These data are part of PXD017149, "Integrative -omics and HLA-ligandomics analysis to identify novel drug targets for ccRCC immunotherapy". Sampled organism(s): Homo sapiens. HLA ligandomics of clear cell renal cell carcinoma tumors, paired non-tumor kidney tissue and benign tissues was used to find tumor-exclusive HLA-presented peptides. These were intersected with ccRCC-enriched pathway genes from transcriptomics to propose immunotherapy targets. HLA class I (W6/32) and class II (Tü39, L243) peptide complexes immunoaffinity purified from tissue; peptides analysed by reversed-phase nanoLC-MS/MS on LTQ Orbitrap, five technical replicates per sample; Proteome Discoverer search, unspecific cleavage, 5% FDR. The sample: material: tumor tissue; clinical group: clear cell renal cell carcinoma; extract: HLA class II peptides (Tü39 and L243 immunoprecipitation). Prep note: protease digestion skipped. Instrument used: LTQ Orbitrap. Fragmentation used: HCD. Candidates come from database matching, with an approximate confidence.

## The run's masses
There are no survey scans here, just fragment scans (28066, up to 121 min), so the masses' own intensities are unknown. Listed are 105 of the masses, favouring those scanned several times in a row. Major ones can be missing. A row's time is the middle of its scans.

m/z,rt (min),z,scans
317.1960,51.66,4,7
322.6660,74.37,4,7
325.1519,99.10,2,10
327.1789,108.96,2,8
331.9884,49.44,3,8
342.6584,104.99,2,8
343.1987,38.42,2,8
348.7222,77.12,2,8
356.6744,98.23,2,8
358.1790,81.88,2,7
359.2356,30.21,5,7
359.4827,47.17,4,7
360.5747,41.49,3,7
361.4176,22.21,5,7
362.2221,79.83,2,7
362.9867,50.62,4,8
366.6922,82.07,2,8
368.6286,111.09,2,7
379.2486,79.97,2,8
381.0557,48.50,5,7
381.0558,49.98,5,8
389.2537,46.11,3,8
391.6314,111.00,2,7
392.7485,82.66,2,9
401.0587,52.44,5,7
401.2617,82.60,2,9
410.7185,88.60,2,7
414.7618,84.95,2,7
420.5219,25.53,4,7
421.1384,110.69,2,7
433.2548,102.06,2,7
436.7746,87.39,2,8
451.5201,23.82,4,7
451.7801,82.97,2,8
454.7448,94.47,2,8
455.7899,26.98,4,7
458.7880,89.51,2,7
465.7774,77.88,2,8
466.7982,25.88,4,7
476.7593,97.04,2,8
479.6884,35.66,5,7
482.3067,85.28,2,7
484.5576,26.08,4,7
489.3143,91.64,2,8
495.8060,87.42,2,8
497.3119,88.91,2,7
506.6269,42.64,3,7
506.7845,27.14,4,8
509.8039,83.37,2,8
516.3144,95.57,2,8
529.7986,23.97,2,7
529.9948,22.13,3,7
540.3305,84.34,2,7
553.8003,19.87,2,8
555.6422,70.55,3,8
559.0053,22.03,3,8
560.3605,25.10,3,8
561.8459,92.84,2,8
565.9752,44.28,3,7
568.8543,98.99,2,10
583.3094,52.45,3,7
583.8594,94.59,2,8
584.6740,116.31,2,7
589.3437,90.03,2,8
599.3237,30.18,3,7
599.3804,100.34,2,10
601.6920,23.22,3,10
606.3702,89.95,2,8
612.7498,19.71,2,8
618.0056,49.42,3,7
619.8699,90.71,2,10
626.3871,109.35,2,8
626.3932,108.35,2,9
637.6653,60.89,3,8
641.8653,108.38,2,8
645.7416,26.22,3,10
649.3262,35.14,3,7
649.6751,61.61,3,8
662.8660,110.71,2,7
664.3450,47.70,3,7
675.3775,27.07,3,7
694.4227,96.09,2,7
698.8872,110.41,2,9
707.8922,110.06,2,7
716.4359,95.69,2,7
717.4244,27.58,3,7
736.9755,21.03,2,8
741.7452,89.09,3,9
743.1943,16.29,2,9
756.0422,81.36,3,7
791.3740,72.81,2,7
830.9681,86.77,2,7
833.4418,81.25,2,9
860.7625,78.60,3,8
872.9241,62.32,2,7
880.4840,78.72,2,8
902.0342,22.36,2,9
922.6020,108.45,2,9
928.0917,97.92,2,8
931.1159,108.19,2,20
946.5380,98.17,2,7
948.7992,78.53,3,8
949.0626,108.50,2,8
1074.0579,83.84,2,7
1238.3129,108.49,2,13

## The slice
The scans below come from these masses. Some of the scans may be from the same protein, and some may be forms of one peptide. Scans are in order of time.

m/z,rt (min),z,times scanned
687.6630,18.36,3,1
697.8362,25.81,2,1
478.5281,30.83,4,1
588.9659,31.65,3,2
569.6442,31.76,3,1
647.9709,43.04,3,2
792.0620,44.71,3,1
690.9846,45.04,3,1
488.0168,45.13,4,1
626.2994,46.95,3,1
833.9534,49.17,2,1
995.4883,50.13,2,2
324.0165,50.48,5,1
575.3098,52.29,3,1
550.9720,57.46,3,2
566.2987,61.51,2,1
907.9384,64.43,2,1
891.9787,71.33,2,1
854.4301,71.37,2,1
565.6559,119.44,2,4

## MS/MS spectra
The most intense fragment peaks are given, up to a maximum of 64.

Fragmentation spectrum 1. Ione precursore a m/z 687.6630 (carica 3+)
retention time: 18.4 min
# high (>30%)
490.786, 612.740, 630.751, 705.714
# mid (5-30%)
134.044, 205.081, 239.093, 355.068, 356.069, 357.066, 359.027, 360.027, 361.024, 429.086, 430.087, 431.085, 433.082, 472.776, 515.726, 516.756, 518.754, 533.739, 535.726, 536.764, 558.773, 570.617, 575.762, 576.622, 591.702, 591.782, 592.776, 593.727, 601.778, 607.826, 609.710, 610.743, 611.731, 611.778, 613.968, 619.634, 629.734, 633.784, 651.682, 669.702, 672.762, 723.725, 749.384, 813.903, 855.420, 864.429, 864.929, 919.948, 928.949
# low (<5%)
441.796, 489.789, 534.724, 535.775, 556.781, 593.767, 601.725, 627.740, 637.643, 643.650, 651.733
Peptide call: EVRKNKESKDPADETEAD
P(correct): 0.90
Alternative assignments: none close
From: Stathmin (STMN1, P16949)
Assignments: y1 at 134.044; y2 at 205.081; b10^2 at 607.826; b13^2 at 749.384; b14^2 at 813.903; b15-18^2 at 855.420; b15^2 at 864.429; b15^2 isotope at 864.929; b16-18^2 at 919.948; b16^2 at 928.949

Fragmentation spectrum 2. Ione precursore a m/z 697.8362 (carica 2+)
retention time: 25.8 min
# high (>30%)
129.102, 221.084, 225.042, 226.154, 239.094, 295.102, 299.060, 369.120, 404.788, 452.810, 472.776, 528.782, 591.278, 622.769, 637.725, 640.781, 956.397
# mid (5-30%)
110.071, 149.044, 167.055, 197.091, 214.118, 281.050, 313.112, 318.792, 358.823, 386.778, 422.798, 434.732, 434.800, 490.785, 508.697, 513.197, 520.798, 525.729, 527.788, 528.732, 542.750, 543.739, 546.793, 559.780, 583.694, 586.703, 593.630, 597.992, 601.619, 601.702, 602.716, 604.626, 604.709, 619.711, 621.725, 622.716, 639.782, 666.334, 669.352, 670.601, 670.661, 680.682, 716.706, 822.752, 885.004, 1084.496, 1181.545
Peptide call: VNPKGEEKPSM(+15.99)Y
P(correct): 0.90
Alternative assignments: none close
From: Proteasome activator complex subunit 2 (PSME2, Q9UL46)
Assignments: b2-17 at 197.091; b2 at 214.118; y4 at 513.197; y9^2 at 542.750; y10^2 at 591.278; y11-17^2 at 639.782; y8 at 956.397; y9 at 1084.496; y10 at 1181.545

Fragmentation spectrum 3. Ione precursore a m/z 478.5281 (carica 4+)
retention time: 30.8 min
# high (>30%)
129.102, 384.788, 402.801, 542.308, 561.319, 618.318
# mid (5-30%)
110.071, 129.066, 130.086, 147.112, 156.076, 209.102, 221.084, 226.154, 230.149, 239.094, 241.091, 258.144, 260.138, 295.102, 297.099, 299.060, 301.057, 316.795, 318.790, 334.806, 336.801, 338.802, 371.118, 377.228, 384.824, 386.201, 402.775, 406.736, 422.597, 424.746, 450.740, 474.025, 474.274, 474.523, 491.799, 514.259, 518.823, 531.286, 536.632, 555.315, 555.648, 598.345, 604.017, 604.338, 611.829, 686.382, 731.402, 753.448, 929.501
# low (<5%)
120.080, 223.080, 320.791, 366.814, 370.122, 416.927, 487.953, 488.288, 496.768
Peptide call: TKAHIRFKPTLSQQQK
P(correct): 0.90
Alternative assignments: none close
From: Inter-alpha-trypsin inhibitor heavy chain H4 (ITIH4, Q14624)
Assignments: imm(H) at 110.071; imm(F) at 120.080; y1-18 at 129.102; y1-17 at 130.086; y1 at 147.112; b2 at 230.149; y2-17 at 258.144; y3-17 at 386.201; prec-18^4 at 474.025; prec-17^4 at 474.274; prec-17^4 isotope at 474.523; b8^2 at 491.799; y4-17 at 514.259; y4 at 531.286; y14^3 at 561.319; y15^3 at 604.017; y5 at 618.318; y6 at 731.402; y8 at 929.501

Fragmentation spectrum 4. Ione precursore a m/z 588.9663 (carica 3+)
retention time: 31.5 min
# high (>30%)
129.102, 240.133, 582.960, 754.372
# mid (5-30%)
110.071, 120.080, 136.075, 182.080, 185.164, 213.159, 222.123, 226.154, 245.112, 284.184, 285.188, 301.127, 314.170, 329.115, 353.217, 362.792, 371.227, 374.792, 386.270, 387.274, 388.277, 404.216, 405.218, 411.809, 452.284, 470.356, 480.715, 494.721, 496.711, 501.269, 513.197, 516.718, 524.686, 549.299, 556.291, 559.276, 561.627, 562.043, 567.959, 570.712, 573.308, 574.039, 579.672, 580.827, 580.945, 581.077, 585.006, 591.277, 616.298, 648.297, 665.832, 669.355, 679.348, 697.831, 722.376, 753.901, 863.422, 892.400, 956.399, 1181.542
Relative to scan 2, this peptide measures about 370.22 Da heavier. The peaks in common include scan 2's y4, y8, y10 and y10^2.
Peptide call: EKIVNPKGEEKPSM(+15.99)Y
P(correct): 0.99
Alternative assignments: none close
From: Proteasome activator complex subunit 2 (PSME2, Q9UL46)
Assignments: imm(Y) at 136.075; y1 at 182.080; b2-18 at 240.133; y2 at 329.115; b3-18 at 353.217; b3 at 371.227; b4-18 at 452.284; y4 at 513.197; y10-64^2 at 559.276; prec-18^3 at 582.960; y10^2 at 591.277; y11-64^2 at 616.298; y11^2 at 648.297; y12-64^2 at 665.832; internal PKGEEK at 669.355; y12^2 at 697.831; y13-64^2 at 722.376; y13^2 at 754.372; y8-64 at 892.400; y8 at 956.399; y10 at 1181.542

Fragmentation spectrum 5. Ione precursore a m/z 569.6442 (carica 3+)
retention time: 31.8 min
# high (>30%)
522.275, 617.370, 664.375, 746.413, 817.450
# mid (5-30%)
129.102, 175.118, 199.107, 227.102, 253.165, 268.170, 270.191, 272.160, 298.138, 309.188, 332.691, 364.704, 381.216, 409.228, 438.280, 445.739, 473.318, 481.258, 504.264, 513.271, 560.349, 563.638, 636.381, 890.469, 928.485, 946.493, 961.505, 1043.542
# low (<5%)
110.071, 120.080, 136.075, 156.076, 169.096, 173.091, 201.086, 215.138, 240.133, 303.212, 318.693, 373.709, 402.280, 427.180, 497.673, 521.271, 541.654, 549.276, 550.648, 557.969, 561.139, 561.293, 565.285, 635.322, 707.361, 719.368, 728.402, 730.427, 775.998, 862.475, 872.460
Peptide call: LRPAPEPEAEGSAVKR
P(correct): 0.99
Alternative assignments: none close
From: Myocyte-specific enhancer factor 2D (MEF2D, Q14814)
Assignments: internal PA at 169.096; internal EA-28 at 173.091; y1 at 175.118; internal PE-28 at 199.107; internal EA at 201.086; internal PE at 227.102; b2-17 at 253.165; b5^2 at 268.170; b2 at 270.191; internal APE at 298.138; y2 at 303.212; y6^2 at 309.188; b6^2 at 332.691; y7-18^2 at 364.704; y7^2 at 373.709; b7^2 at 381.216; y3 at 402.280; y8^2 at 409.228; internal EPEA at 427.180; b4 at 438.280; b8^2 at 445.739; y4 at 473.318; b9^2 at 481.258; y10-18^2 at 513.271; y10^2 at 522.275; y5 at 560.349; prec-18^3 at 563.638; b11-18^2 at 565.285; y6 at 617.370; y12^2 at 635.322; a6 at 636.381; b6 at 664.375; y14^2 at 719.368; y7-18 at 728.402; y7 at 746.413; y8 at 817.450; a8 at 862.475; b8-18 at 872.460; b8 at 890.469; y9-18 at 928.485; y9 at 946.493; b9 at 961.505; y10 at 1043.542

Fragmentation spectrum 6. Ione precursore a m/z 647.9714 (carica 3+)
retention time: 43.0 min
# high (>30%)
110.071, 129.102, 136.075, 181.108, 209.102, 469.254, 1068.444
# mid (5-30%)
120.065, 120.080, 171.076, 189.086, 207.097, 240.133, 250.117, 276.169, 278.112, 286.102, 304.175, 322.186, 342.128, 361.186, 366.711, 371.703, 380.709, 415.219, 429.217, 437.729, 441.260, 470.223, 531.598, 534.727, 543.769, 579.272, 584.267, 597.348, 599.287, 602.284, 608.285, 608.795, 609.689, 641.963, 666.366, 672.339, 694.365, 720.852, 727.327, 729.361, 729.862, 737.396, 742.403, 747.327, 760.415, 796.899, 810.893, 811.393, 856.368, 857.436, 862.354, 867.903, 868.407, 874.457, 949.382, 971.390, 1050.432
Peptide call: HALFKYNPDEKNYDST
P(correct): 0.99
Alternative assignments: none close
From: Disintegrin and metalloproteinase domain-containing protein 28 (ADAM28, Q9UKQ2)
Assignments: imm(H) at 110.071; y1 at 120.065; imm(F) at 120.080; imm(Y) at 136.075; a2 at 181.108; y2-18 at 189.086; y2 at 207.097; b2 at 209.102; internal YN-28 at 250.117; internal FK at 276.169; internal YN at 278.112; b3-18 at 304.175; b3 at 322.186; internal PDE at 342.128; b6-18^2 at 371.703; b6^2 at 380.709; b7-17^2 at 429.217; b7^2 at 437.729; a4 at 441.260; b4 at 469.254; internal PDEK at 470.223; y9^2 at 534.727; b9^2 at 543.769; internal PDEKN at 584.267; b5 at 597.348; b10-18^2 at 599.287; y15^3 at 602.284; b10^2 at 608.285; prec-18^3 at 641.963; b11^2 at 672.339; b12-17^2 at 720.852; y6 at 727.327; b12^2 at 729.361; b12^2 isotope at 729.862; b6-18 at 742.403; internal PDEKNY at 747.327; b6 at 760.415; b13^2 at 810.893; b13^2 isotope at 811.393; y7 at 856.368; b7-17 at 857.436; b14^2 at 868.407; b7 at 874.457; y8 at 971.390; y9-18 at 1050.432; y9 at 1068.444

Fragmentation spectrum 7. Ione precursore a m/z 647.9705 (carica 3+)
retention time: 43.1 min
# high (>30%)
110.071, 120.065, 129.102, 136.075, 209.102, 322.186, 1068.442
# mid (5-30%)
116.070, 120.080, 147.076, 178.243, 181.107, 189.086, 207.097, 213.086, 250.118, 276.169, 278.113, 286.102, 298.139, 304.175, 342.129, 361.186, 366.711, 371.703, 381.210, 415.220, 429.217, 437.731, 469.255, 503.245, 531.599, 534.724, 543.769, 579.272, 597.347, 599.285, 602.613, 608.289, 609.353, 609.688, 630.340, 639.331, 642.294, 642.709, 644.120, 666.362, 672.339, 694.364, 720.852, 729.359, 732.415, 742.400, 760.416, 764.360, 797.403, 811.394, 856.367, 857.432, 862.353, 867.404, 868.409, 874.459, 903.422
The same precursor as scan 6 and at about the same time. The peaks in common include that scan's b11^2, b12^2, b14^2, y1, y2, y7, y9 and y9^2.
Peptide call: HALFKYNPDEKNYDST
P(correct): 0.99
Alternative assignments: none close
From: Disintegrin and metalloproteinase domain-containing protein 28 (ADAM28, Q9UKQ2)
Assignments: imm(H) at 110.071; y1 at 120.065; imm(F) at 120.080; imm(Y) at 136.075; a2 at 181.107; y2-18 at 189.086; y2 at 207.097; b2 at 209.102; internal PD at 213.086; internal YN-28 at 250.118; internal FK at 276.169; internal YN at 278.113; b3-18 at 304.175; b3 at 322.186; internal PDE at 342.129; b6-18^2 at 371.703; b7-17^2 at 429.217; b7^2 at 437.731; b4 at 469.255; y9^2 at 534.724; b9^2 at 543.769; b5 at 597.347; b10-18^2 at 599.285; b10^2 at 608.289; prec-17^3 at 642.294; b11^2 at 672.339; b12-17^2 at 720.852; b12^2 at 729.359; a6 at 732.415; b6-18 at 742.400; b6 at 760.416; y7 at 856.367; b7-17 at 857.432; y14^2 at 867.404; b14^2 at 868.409; b7 at 874.459; y9 at 1068.442

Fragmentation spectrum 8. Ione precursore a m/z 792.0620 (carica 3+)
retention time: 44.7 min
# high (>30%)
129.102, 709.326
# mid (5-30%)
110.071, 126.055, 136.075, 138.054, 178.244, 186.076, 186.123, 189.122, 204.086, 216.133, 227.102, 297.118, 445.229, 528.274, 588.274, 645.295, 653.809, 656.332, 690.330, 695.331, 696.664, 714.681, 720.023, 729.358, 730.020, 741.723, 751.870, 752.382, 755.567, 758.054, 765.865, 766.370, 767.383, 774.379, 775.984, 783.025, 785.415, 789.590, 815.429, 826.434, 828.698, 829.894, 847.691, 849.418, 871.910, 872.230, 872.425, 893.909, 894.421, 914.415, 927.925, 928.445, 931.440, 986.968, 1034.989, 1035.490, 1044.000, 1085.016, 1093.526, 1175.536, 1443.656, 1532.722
Peptide call: SKENPRNFSDNQLQEGKNVIG
P(correct): 0.99
Alternative assignments: none close
From: Transgelin-2 (TAGLN2, P37802)
Assignments: y2 at 189.122; b2 at 216.133; b10^2 at 588.274; b11^2 at 645.295; b12^2 at 709.326; b13^2 at 765.865; y14-17^2 at 766.370; y8-18 at 826.434; b14^2 at 829.894; b15^2 at 894.421; b16-17^2 at 914.415; b17^2 at 986.968; b18-18^2 at 1034.989; b18-17^2 at 1035.490; b18^2 at 1044.000; b19-17^2 at 1085.016; b19^2 at 1093.526; b10 at 1175.536

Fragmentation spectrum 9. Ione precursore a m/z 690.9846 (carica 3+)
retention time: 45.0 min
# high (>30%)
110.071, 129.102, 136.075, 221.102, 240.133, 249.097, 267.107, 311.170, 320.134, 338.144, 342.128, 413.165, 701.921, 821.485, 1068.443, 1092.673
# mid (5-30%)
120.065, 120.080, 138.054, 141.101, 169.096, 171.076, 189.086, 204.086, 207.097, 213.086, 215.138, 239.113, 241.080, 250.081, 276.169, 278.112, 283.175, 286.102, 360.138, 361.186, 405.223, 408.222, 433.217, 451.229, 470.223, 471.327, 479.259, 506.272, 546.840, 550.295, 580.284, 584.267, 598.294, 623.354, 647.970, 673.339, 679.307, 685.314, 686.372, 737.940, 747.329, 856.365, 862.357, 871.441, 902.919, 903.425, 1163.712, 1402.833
Against scan 6, this peptide measures about 129.04 Da heavier. The peaks in common include scan 6's y1, y2, y7 and y9. Moved by the same mass: scan 6's b2 to 338.144 (b3 here), b3 to 451.229 (b4 here), b4 to 598.294 (b5 here).
Peptide call: EHALFKYNPDEKNYDST
P(correct): 0.99
Alternative assignments: none close
From: Disintegrin and metalloproteinase domain-containing protein 28 (ADAM28, Q9UKQ2)
Assignments: imm(H) at 110.071; y1 at 120.065; imm(F) at 120.080; imm(Y) at 136.075; y2-18 at 189.086; y2 at 207.097; a2 at 239.113; b2-18 at 249.097; b2 at 267.107; b3-18 at 320.134; b3 at 338.144; internal PDE at 342.128; b4-18 at 433.217; b4 at 451.229; internal PDEK at 470.223; b5-18 at 580.284; internal PDEKN at 584.267; b5 at 598.294; y16^3 at 647.970; internal PDEKNY at 747.329; y7 at 856.365; b7-18 at 871.441; y15^2 at 902.919; y15^2 isotope at 903.425; y9 at 1068.443

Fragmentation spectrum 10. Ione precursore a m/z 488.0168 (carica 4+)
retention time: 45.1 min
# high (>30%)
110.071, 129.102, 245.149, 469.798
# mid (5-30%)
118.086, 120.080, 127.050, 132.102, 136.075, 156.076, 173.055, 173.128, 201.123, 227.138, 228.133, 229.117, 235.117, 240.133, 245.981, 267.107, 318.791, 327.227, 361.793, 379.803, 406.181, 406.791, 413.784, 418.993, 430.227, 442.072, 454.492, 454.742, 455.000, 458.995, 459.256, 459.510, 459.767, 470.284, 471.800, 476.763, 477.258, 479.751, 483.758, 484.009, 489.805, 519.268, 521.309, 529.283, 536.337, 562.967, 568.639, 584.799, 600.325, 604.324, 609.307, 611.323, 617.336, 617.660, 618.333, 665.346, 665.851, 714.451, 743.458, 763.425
Peptide call: DGKDRVVSLSEKNFKQV
P(correct): 0.90
Alternative assignments: none close
From: Calsequestrin-2 (CASQ2, O14958)
Assignments: y1 at 118.086; imm(F) at 120.080; b2 at 173.055; y2-18 at 228.133; y2-17 at 229.117; y16^4 at 459.256; y16^4 isotope at 459.510; b9-18^2 at 476.763; b9-17^2 at 477.258; prec-17^4 at 483.758; prec-17^4 isotope at 484.009; y4 at 521.309; b10^2 at 529.283; b15^3 at 568.639; b11-18^2 at 584.799; b16^3 at 611.323

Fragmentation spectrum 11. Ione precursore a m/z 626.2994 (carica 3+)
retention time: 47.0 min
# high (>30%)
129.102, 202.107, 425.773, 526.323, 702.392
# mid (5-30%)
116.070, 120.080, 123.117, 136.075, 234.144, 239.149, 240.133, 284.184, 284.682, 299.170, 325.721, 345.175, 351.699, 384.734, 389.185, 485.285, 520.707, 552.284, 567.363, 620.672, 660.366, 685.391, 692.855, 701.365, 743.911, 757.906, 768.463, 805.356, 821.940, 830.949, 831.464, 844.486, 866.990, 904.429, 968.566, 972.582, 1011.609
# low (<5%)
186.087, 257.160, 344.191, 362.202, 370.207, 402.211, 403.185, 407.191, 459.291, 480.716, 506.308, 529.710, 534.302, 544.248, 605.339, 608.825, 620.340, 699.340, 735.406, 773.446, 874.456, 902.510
Peptide call: QSTYDQDHTVPAYVPR
P(correct): 0.90
Alternative assignments: none close
From: Target of Nesh-SH3 (ABI3BP, Q7Z7G0)
Assignments: imm(Y) at 136.075; y6^2 at 351.699; b9-18^2 at 529.710; y4 at 534.302; y5 at 605.339; y12^2 at 699.340; y6 at 702.392; y8 at 902.510
Probably co-isolated: KYDHNFVKAINAIQKS, charge 3, m/z 626.01; its peaks: y2 at 234.144; y3 at 362.202; b3 at 407.191; b4 at 544.248; y6 at 660.366; y7 at 773.446; b6 at 805.356; y8 at 844.486; b7 at 904.429; y9 at 972.582

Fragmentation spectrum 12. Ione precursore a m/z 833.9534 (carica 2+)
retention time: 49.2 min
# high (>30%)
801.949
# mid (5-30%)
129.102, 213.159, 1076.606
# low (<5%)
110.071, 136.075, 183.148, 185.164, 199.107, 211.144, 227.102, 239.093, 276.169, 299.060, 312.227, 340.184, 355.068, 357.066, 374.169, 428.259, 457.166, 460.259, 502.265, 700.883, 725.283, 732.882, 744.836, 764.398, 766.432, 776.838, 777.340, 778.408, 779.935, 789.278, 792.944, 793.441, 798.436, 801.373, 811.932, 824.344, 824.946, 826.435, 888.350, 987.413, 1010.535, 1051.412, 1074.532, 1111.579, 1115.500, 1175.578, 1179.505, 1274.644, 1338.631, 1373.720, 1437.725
Peptide call: IVVYTGDRTVM(+15.99)GRIA
P(correct): 0.90
Alternative assignments: none close
From: Sodium/potassium-transporting ATPase subunit alpha-1 (ATP1A1, P05023)
Assignments: imm(Y) at 136.075; a2 at 185.164; b2 at 213.159; b3 at 312.227; y8-64^2 at 428.259; y8^2 at 460.259; b13^2 at 732.882; prec-64^2 at 801.949; prec-18^2 at 824.946; y10-17 at 1074.532; y11-17 at 1175.578; y12-17 at 1338.631; y13-17 at 1437.725

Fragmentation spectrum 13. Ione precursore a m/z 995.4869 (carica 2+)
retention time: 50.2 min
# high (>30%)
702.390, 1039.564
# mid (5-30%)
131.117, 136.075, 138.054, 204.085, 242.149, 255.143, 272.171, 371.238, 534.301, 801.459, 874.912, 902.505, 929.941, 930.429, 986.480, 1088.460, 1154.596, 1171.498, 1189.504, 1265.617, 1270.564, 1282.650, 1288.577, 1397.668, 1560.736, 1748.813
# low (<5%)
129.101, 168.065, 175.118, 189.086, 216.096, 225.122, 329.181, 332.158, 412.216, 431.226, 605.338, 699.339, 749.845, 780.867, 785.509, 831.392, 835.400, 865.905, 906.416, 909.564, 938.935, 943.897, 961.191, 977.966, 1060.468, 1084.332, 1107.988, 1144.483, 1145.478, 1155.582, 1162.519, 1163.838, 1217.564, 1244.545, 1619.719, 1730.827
Compared with scan 11, the neutral mass is about 113.08 Da heavier. The peaks in common include scan 11's y4, y5, y6, y8 and y12^2.
Peptide call: IQSTYDQDHTVPAYVPR
P(correct): 0.99
Alternative assignments: none close
From: Target of Nesh-SH3 (ABI3BP, Q7Z7G0)
Assignments: imm(Y) at 136.075; y1 at 175.118; internal ST at 189.086; internal QS at 216.096; b2-17 at 225.122; b2 at 242.149; y2-17 at 255.143; y2 at 272.171; b3 at 329.181; internal PAY at 332.158; y3 at 371.238; b4-18 at 412.216; internal VPAY at 431.226; y4 at 534.301; y5 at 605.338; y12^2 at 699.339; y6 at 702.390; y13^2 at 780.867; y7 at 801.459; y14^2 at 831.392; y15-18^2 at 865.905; y15^2 at 874.912; y8 at 902.505; y16-18^2 at 929.941; y16-17^2 at 930.429; y16^2 at 938.935; prec-18^2 at 986.480; y9 at 1039.564; a9 at 1060.468; b9 at 1088.460; y10 at 1154.596; b10-18 at 1171.498; b10 at 1189.504; y11-17 at 1265.617; b11-18 at 1270.564; y11 at 1282.650; b11 at 1288.577; y12 at 1397.668; y13 at 1560.736; b14 at 1619.719; y15 at 1748.813

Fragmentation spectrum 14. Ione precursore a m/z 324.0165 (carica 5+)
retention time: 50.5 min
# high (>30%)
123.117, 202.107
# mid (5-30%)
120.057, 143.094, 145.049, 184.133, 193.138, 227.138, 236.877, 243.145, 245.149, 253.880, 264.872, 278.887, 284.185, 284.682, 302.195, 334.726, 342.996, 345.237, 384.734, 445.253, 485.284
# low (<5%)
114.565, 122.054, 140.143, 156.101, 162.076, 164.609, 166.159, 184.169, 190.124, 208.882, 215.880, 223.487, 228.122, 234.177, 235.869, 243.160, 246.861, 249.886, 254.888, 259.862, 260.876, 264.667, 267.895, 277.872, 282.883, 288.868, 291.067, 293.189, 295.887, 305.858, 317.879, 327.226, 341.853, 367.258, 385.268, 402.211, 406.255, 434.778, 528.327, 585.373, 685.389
Peptide call: none found

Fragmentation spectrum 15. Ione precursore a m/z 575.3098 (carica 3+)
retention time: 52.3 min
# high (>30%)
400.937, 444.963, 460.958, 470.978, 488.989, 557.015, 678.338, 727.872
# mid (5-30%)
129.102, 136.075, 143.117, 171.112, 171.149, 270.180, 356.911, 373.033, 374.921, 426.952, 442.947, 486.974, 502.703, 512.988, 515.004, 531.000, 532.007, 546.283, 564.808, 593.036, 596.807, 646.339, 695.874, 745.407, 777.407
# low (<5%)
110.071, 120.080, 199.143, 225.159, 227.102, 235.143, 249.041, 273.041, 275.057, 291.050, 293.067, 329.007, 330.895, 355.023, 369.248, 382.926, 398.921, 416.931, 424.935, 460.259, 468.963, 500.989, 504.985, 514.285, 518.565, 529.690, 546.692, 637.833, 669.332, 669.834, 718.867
Against scan 12, the neutral mass is about 57.02 Da heavier. Shared peaks include scan 12's y8^2. Moved by the same mass: that scan's b2 to 270.180 (b3 here), b3 to 369.248 (b4 here).
Peptide call: GIVVYTGDRTVM(+15.99)GRIA
P(correct): 0.90
Alternative assignments: none close
From: Sodium/potassium-transporting ATPase subunit alpha-1 (ATP1A1, P05023)
Assignments: imm(Y) at 136.075; a2 at 143.117; b2 at 171.112; b3 at 270.180; b4 at 369.248; y8^2 at 460.259; y10-64^2 at 514.285; y10^2 at 546.283; y11-64^2 at 564.808; y11^2 at 596.807; y12-64^2 at 646.339; y12-18^2 at 669.332; y12-18^2 isotope at 669.834; y12^2 at 678.338; y13-64^2 at 695.874; y13-18^2 at 718.867; y13^2 at 727.872; y7-18 at 745.407; y14^2 at 777.407

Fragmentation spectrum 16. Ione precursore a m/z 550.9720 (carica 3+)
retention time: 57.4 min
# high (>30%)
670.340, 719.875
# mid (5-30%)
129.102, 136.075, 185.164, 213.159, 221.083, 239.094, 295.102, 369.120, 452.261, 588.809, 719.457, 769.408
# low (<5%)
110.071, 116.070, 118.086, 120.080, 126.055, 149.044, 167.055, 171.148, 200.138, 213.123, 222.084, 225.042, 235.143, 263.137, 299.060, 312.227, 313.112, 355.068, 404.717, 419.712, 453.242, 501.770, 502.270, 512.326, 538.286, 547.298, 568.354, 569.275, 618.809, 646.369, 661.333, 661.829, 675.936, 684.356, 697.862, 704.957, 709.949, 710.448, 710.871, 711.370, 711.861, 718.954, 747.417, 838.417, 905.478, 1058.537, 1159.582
Compared with scan 12, the neutral mass is about 16.00 Da lighter. Recurring here: that scan's b2 and b3. Moved by the same mass, divided by the ion's charge: scan 12's y8^2 to 452.261.
Peptide call: IVVYTGDRTVMGRIA
P(correct): 0.99
Alternative assignments: none close
From: Sodium/potassium-transporting ATPase subunit alpha-1 (ATP1A1, P05023)
Assignments: imm(Y) at 136.075; a2 at 185.164; b2 at 213.159; internal VY-28 at 235.143; internal VY at 263.137; b3 at 312.227; y8^2 at 452.261; y10^2 at 538.286; y5 at 547.298; y11^2 at 588.809; y6 at 646.369; y12-18^2 at 661.333; y12-17^2 at 661.829; y12^2 at 670.340; y13-18^2 at 710.871; y13-18^2 isotope at 711.370; y13^2 at 719.875; y7 at 747.417; y14^2 at 769.408; y10-17 at 1058.537; y11-17 at 1159.582

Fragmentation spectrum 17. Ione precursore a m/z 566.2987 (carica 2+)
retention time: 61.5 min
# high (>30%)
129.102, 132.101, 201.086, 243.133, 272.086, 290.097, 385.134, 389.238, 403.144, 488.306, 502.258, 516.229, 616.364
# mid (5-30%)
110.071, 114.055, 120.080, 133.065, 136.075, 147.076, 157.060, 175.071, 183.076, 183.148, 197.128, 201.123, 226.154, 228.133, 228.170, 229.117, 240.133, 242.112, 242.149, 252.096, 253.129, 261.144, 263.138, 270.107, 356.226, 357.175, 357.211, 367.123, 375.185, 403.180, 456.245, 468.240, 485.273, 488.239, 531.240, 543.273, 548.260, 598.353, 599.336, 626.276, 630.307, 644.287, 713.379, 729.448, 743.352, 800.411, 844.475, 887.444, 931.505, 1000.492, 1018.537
Peptide call: (+42.01)-ASSDIQVKEL
P(correct): 0.99
Alternative assignments: none close
From: Stathmin (STMN1, P16949)
Assignments: b1 at 114.055; y1 at 132.101; internal SS-28 at 147.076; internal SS-18 at 157.060; internal SS at 175.071; b2-18 at 183.076; b2 at 201.086; internal DI-28 at 201.123; internal QV at 228.133; internal VK at 228.170; internal DI at 229.117; internal IQ at 242.149; y2-18 at 243.133; y2 at 261.144; b3-18 at 270.107; internal SSD-18 at 272.086; internal SSD at 290.097; y6-18^2 at 356.226; internal DIQ at 357.175; internal VKE at 357.211; b4-18 at 385.134; y3 at 389.238; b4 at 403.144; internal SSDI at 403.180; internal DIQV at 456.245; internal QVKE at 485.273; y4 at 488.306; b5 at 516.229; y5-18 at 598.353; y5-17 at 599.336; y5 at 616.364; b6-18 at 626.276; b6 at 644.287; y6 at 729.448; b7 at 743.352; y7 at 844.475; y8 at 931.505; b9 at 1000.492; y9 at 1018.537

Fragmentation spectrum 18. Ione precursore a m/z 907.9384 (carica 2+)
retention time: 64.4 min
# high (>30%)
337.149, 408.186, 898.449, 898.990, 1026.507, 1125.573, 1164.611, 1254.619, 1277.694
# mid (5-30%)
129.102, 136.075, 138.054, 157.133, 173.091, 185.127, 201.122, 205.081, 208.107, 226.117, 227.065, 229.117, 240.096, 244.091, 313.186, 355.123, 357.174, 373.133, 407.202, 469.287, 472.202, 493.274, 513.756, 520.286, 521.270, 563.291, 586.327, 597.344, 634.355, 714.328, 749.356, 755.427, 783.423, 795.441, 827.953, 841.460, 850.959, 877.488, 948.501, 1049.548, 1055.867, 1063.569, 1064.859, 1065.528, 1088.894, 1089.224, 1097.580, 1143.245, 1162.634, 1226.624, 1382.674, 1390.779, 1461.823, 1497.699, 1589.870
Peptide call: ALQRQWDQVEQDLAD
P(correct): 0.99
Alternative assignments: none close
From: N-acetylglucosamine-1-phosphotransferase subunit gamma (GNPTG, Q9UJJ9)
Assignments: a2 at 157.133; b2 at 185.127; y2 at 205.081; b3 at 313.186; internal EQD-18 at 355.123; internal QVE at 357.174; internal EQD at 373.133; b4 at 469.287; internal DQVE at 472.202; b8^2 at 513.756; b9^2 at 563.291; b5 at 597.344; b12^2 at 749.356; a6 at 755.427; b6 at 783.423; b7 at 898.449; b8 at 1026.507; a9 at 1097.580; b9 at 1125.573; a10 at 1226.624; b10 at 1254.619; b11 at 1382.674; b12 at 1497.699
Probably co-isolated: QPQAIITWYKRGGSLP, charge 2, m/z 908.00; its peaks: b2 at 226.117; y6 at 586.327; y8 at 877.488; y9 at 1063.569; y10 at 1164.611; y11 at 1277.694; y12 at 1390.779; y13 at 1461.823; y14 at 1589.870

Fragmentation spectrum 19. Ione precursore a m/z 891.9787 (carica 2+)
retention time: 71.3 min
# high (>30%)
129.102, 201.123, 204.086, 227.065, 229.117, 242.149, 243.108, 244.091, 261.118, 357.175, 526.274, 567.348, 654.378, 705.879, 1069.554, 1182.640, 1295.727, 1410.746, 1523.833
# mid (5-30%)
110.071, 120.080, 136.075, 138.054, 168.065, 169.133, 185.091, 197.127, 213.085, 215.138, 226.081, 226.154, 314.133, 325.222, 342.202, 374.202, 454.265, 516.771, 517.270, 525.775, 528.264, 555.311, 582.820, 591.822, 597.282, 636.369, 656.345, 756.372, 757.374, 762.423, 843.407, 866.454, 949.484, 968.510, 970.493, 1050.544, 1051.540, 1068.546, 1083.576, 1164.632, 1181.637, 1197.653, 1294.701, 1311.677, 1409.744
Peptide call: VPKEISPDTTLLDLQN
P(correct): 0.99
Alternative assignments: none close
From: Biglycan (BGN, P21810)
Assignments: a2 at 169.133; b2 at 197.127; y2-18 at 243.108; y2-17 at 244.091; y2 at 261.118; internal PDT at 314.133; b3 at 325.222; internal LLD at 342.202; y3-17 at 357.175; y3 at 374.202; b4 at 454.265; b10-18^2 at 525.775; internal PDTTL at 528.264; internal PKEIS at 555.311; b5 at 567.348; b6-18 at 636.369; b6 at 654.378; b8 at 866.454; b10-18 at 1050.544; b10-18 isotope at 1051.540; b10 at 1068.546; b11 at 1181.637; y12-18 at 1311.677; b13 at 1409.744

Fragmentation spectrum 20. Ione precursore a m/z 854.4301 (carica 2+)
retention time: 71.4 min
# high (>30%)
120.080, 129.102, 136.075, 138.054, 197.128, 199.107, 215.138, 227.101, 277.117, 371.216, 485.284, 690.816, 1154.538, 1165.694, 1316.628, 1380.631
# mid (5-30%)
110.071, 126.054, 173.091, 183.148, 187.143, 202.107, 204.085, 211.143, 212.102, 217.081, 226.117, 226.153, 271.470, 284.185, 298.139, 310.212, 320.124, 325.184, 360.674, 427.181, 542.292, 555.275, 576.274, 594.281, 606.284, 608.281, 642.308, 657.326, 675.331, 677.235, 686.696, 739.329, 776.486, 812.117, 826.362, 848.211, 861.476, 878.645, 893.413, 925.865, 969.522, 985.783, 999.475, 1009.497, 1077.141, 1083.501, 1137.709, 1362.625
Peptide call: LTIPEAEKSPLM(+15.99)SEF
P(correct): 0.90
Alternative assignments: none close
From: Cullin-associated NEDD8-dissociated protein 1 (CAND1, Q86VP6)
Assignments: imm(F) at 120.080; a2 at 187.143; b2-18 at 197.128; b2 at 215.138; y2-18 at 277.117; internal PEA at 298.139; b3-18 at 310.212; internal PEAE at 427.181; internal PEAEK at 555.275; internal PEAEKS at 642.308; y6-64 at 675.331; y12^2 at 690.816; y6 at 739.329; y7 at 826.362; b9 at 969.522; y9 at 1083.501; y10 at 1154.538; y12-64 at 1316.628; y12-18 at 1362.625; y12 at 1380.631

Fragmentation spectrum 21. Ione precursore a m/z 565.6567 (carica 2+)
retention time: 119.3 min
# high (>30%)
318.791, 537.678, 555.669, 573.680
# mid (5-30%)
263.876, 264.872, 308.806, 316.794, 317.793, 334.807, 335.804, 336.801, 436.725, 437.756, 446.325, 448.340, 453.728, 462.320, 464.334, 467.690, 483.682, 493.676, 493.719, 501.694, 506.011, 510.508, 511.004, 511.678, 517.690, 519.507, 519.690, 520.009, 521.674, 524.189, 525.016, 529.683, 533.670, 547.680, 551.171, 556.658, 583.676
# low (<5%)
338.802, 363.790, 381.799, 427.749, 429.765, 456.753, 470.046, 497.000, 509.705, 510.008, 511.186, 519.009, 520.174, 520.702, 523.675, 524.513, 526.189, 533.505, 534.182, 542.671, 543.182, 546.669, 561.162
Peptide call: not identified

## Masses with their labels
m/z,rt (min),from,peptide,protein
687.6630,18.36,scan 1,EVRKNKESKDPADETEAD,STMN1
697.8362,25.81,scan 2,VNPKGEEKPSM(+15.99)Y,PSME2
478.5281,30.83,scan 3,TKAHIRFKPTLSQQQK,ITIH4
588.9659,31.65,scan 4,EKIVNPKGEEKPSM(+15.99)Y,PSME2
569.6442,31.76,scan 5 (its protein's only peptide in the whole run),LRPAPEPEAEGSAVKR,MEF2D (rests on one peptide)
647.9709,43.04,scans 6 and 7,HALFKYNPDEKNYDST,ADAM28
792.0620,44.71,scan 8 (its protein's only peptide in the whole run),SKENPRNFSDNQLQEGKNVIG,TAGLN2 (rests on one peptide)
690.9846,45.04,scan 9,EHALFKYNPDEKNYDST,ADAM28
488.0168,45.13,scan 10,DGKDRVVSLSEKNFKQV,CASQ2
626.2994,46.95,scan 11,QSTYDQDHTVPAYVPR,ABI3BP
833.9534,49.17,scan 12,IVVYTGDRTVM(+15.99)GRIA,ATP1A1
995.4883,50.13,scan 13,IQSTYDQDHTVPAYVPR,ABI3BP
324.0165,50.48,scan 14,unknown,-
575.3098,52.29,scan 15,GIVVYTGDRTVM(+15.99)GRIA,ATP1A1
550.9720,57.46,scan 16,IVVYTGDRTVMGRIA,ATP1A1
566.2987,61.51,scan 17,(+42.01)-ASSDIQVKEL,STMN1
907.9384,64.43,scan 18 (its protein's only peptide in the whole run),ALQRQWDQVEQDLAD,GNPTG (rests on one peptide)
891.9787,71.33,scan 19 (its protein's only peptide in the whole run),VPKEISPDTTLLDLQN,BGN (rests on one peptide)
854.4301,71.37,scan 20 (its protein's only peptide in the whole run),LTIPEAEKSPLM(+15.99)SEF,CAND1 (rests on one peptide)
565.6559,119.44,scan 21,unknown,-

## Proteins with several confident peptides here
- Scans 1 and 17: 2 peptides of Stathmin (STMN1, P16949). These scans cover residues 2-11 and 132-149 of its 149 residues.
- Scans 2 and 4: 2 peptides of Proteasome activator complex subunit 2 (PSME2, Q9UL46). These scans cover residues 225-239 of its 239 residues.
- Scans 6, 7 and 9: 2 peptides of Disintegrin and metalloproteinase domain-containing protein 28 (ADAM28, Q9UKQ2). These scans cover residues 152-168 of its 775 residues.
- Scans 11 and 13: 2 peptides of Target of Nesh-SH3 (ABI3BP, Q7Z7G0). These scans cover residues 222-238 of its 1068 residues.
- Scans 12, 15 and 16: 2 peptides of Sodium/potassium-transporting ATPase subunit alpha-1 (ATP1A1, P05023). These scans cover residues 256-271 of its 1023 residues.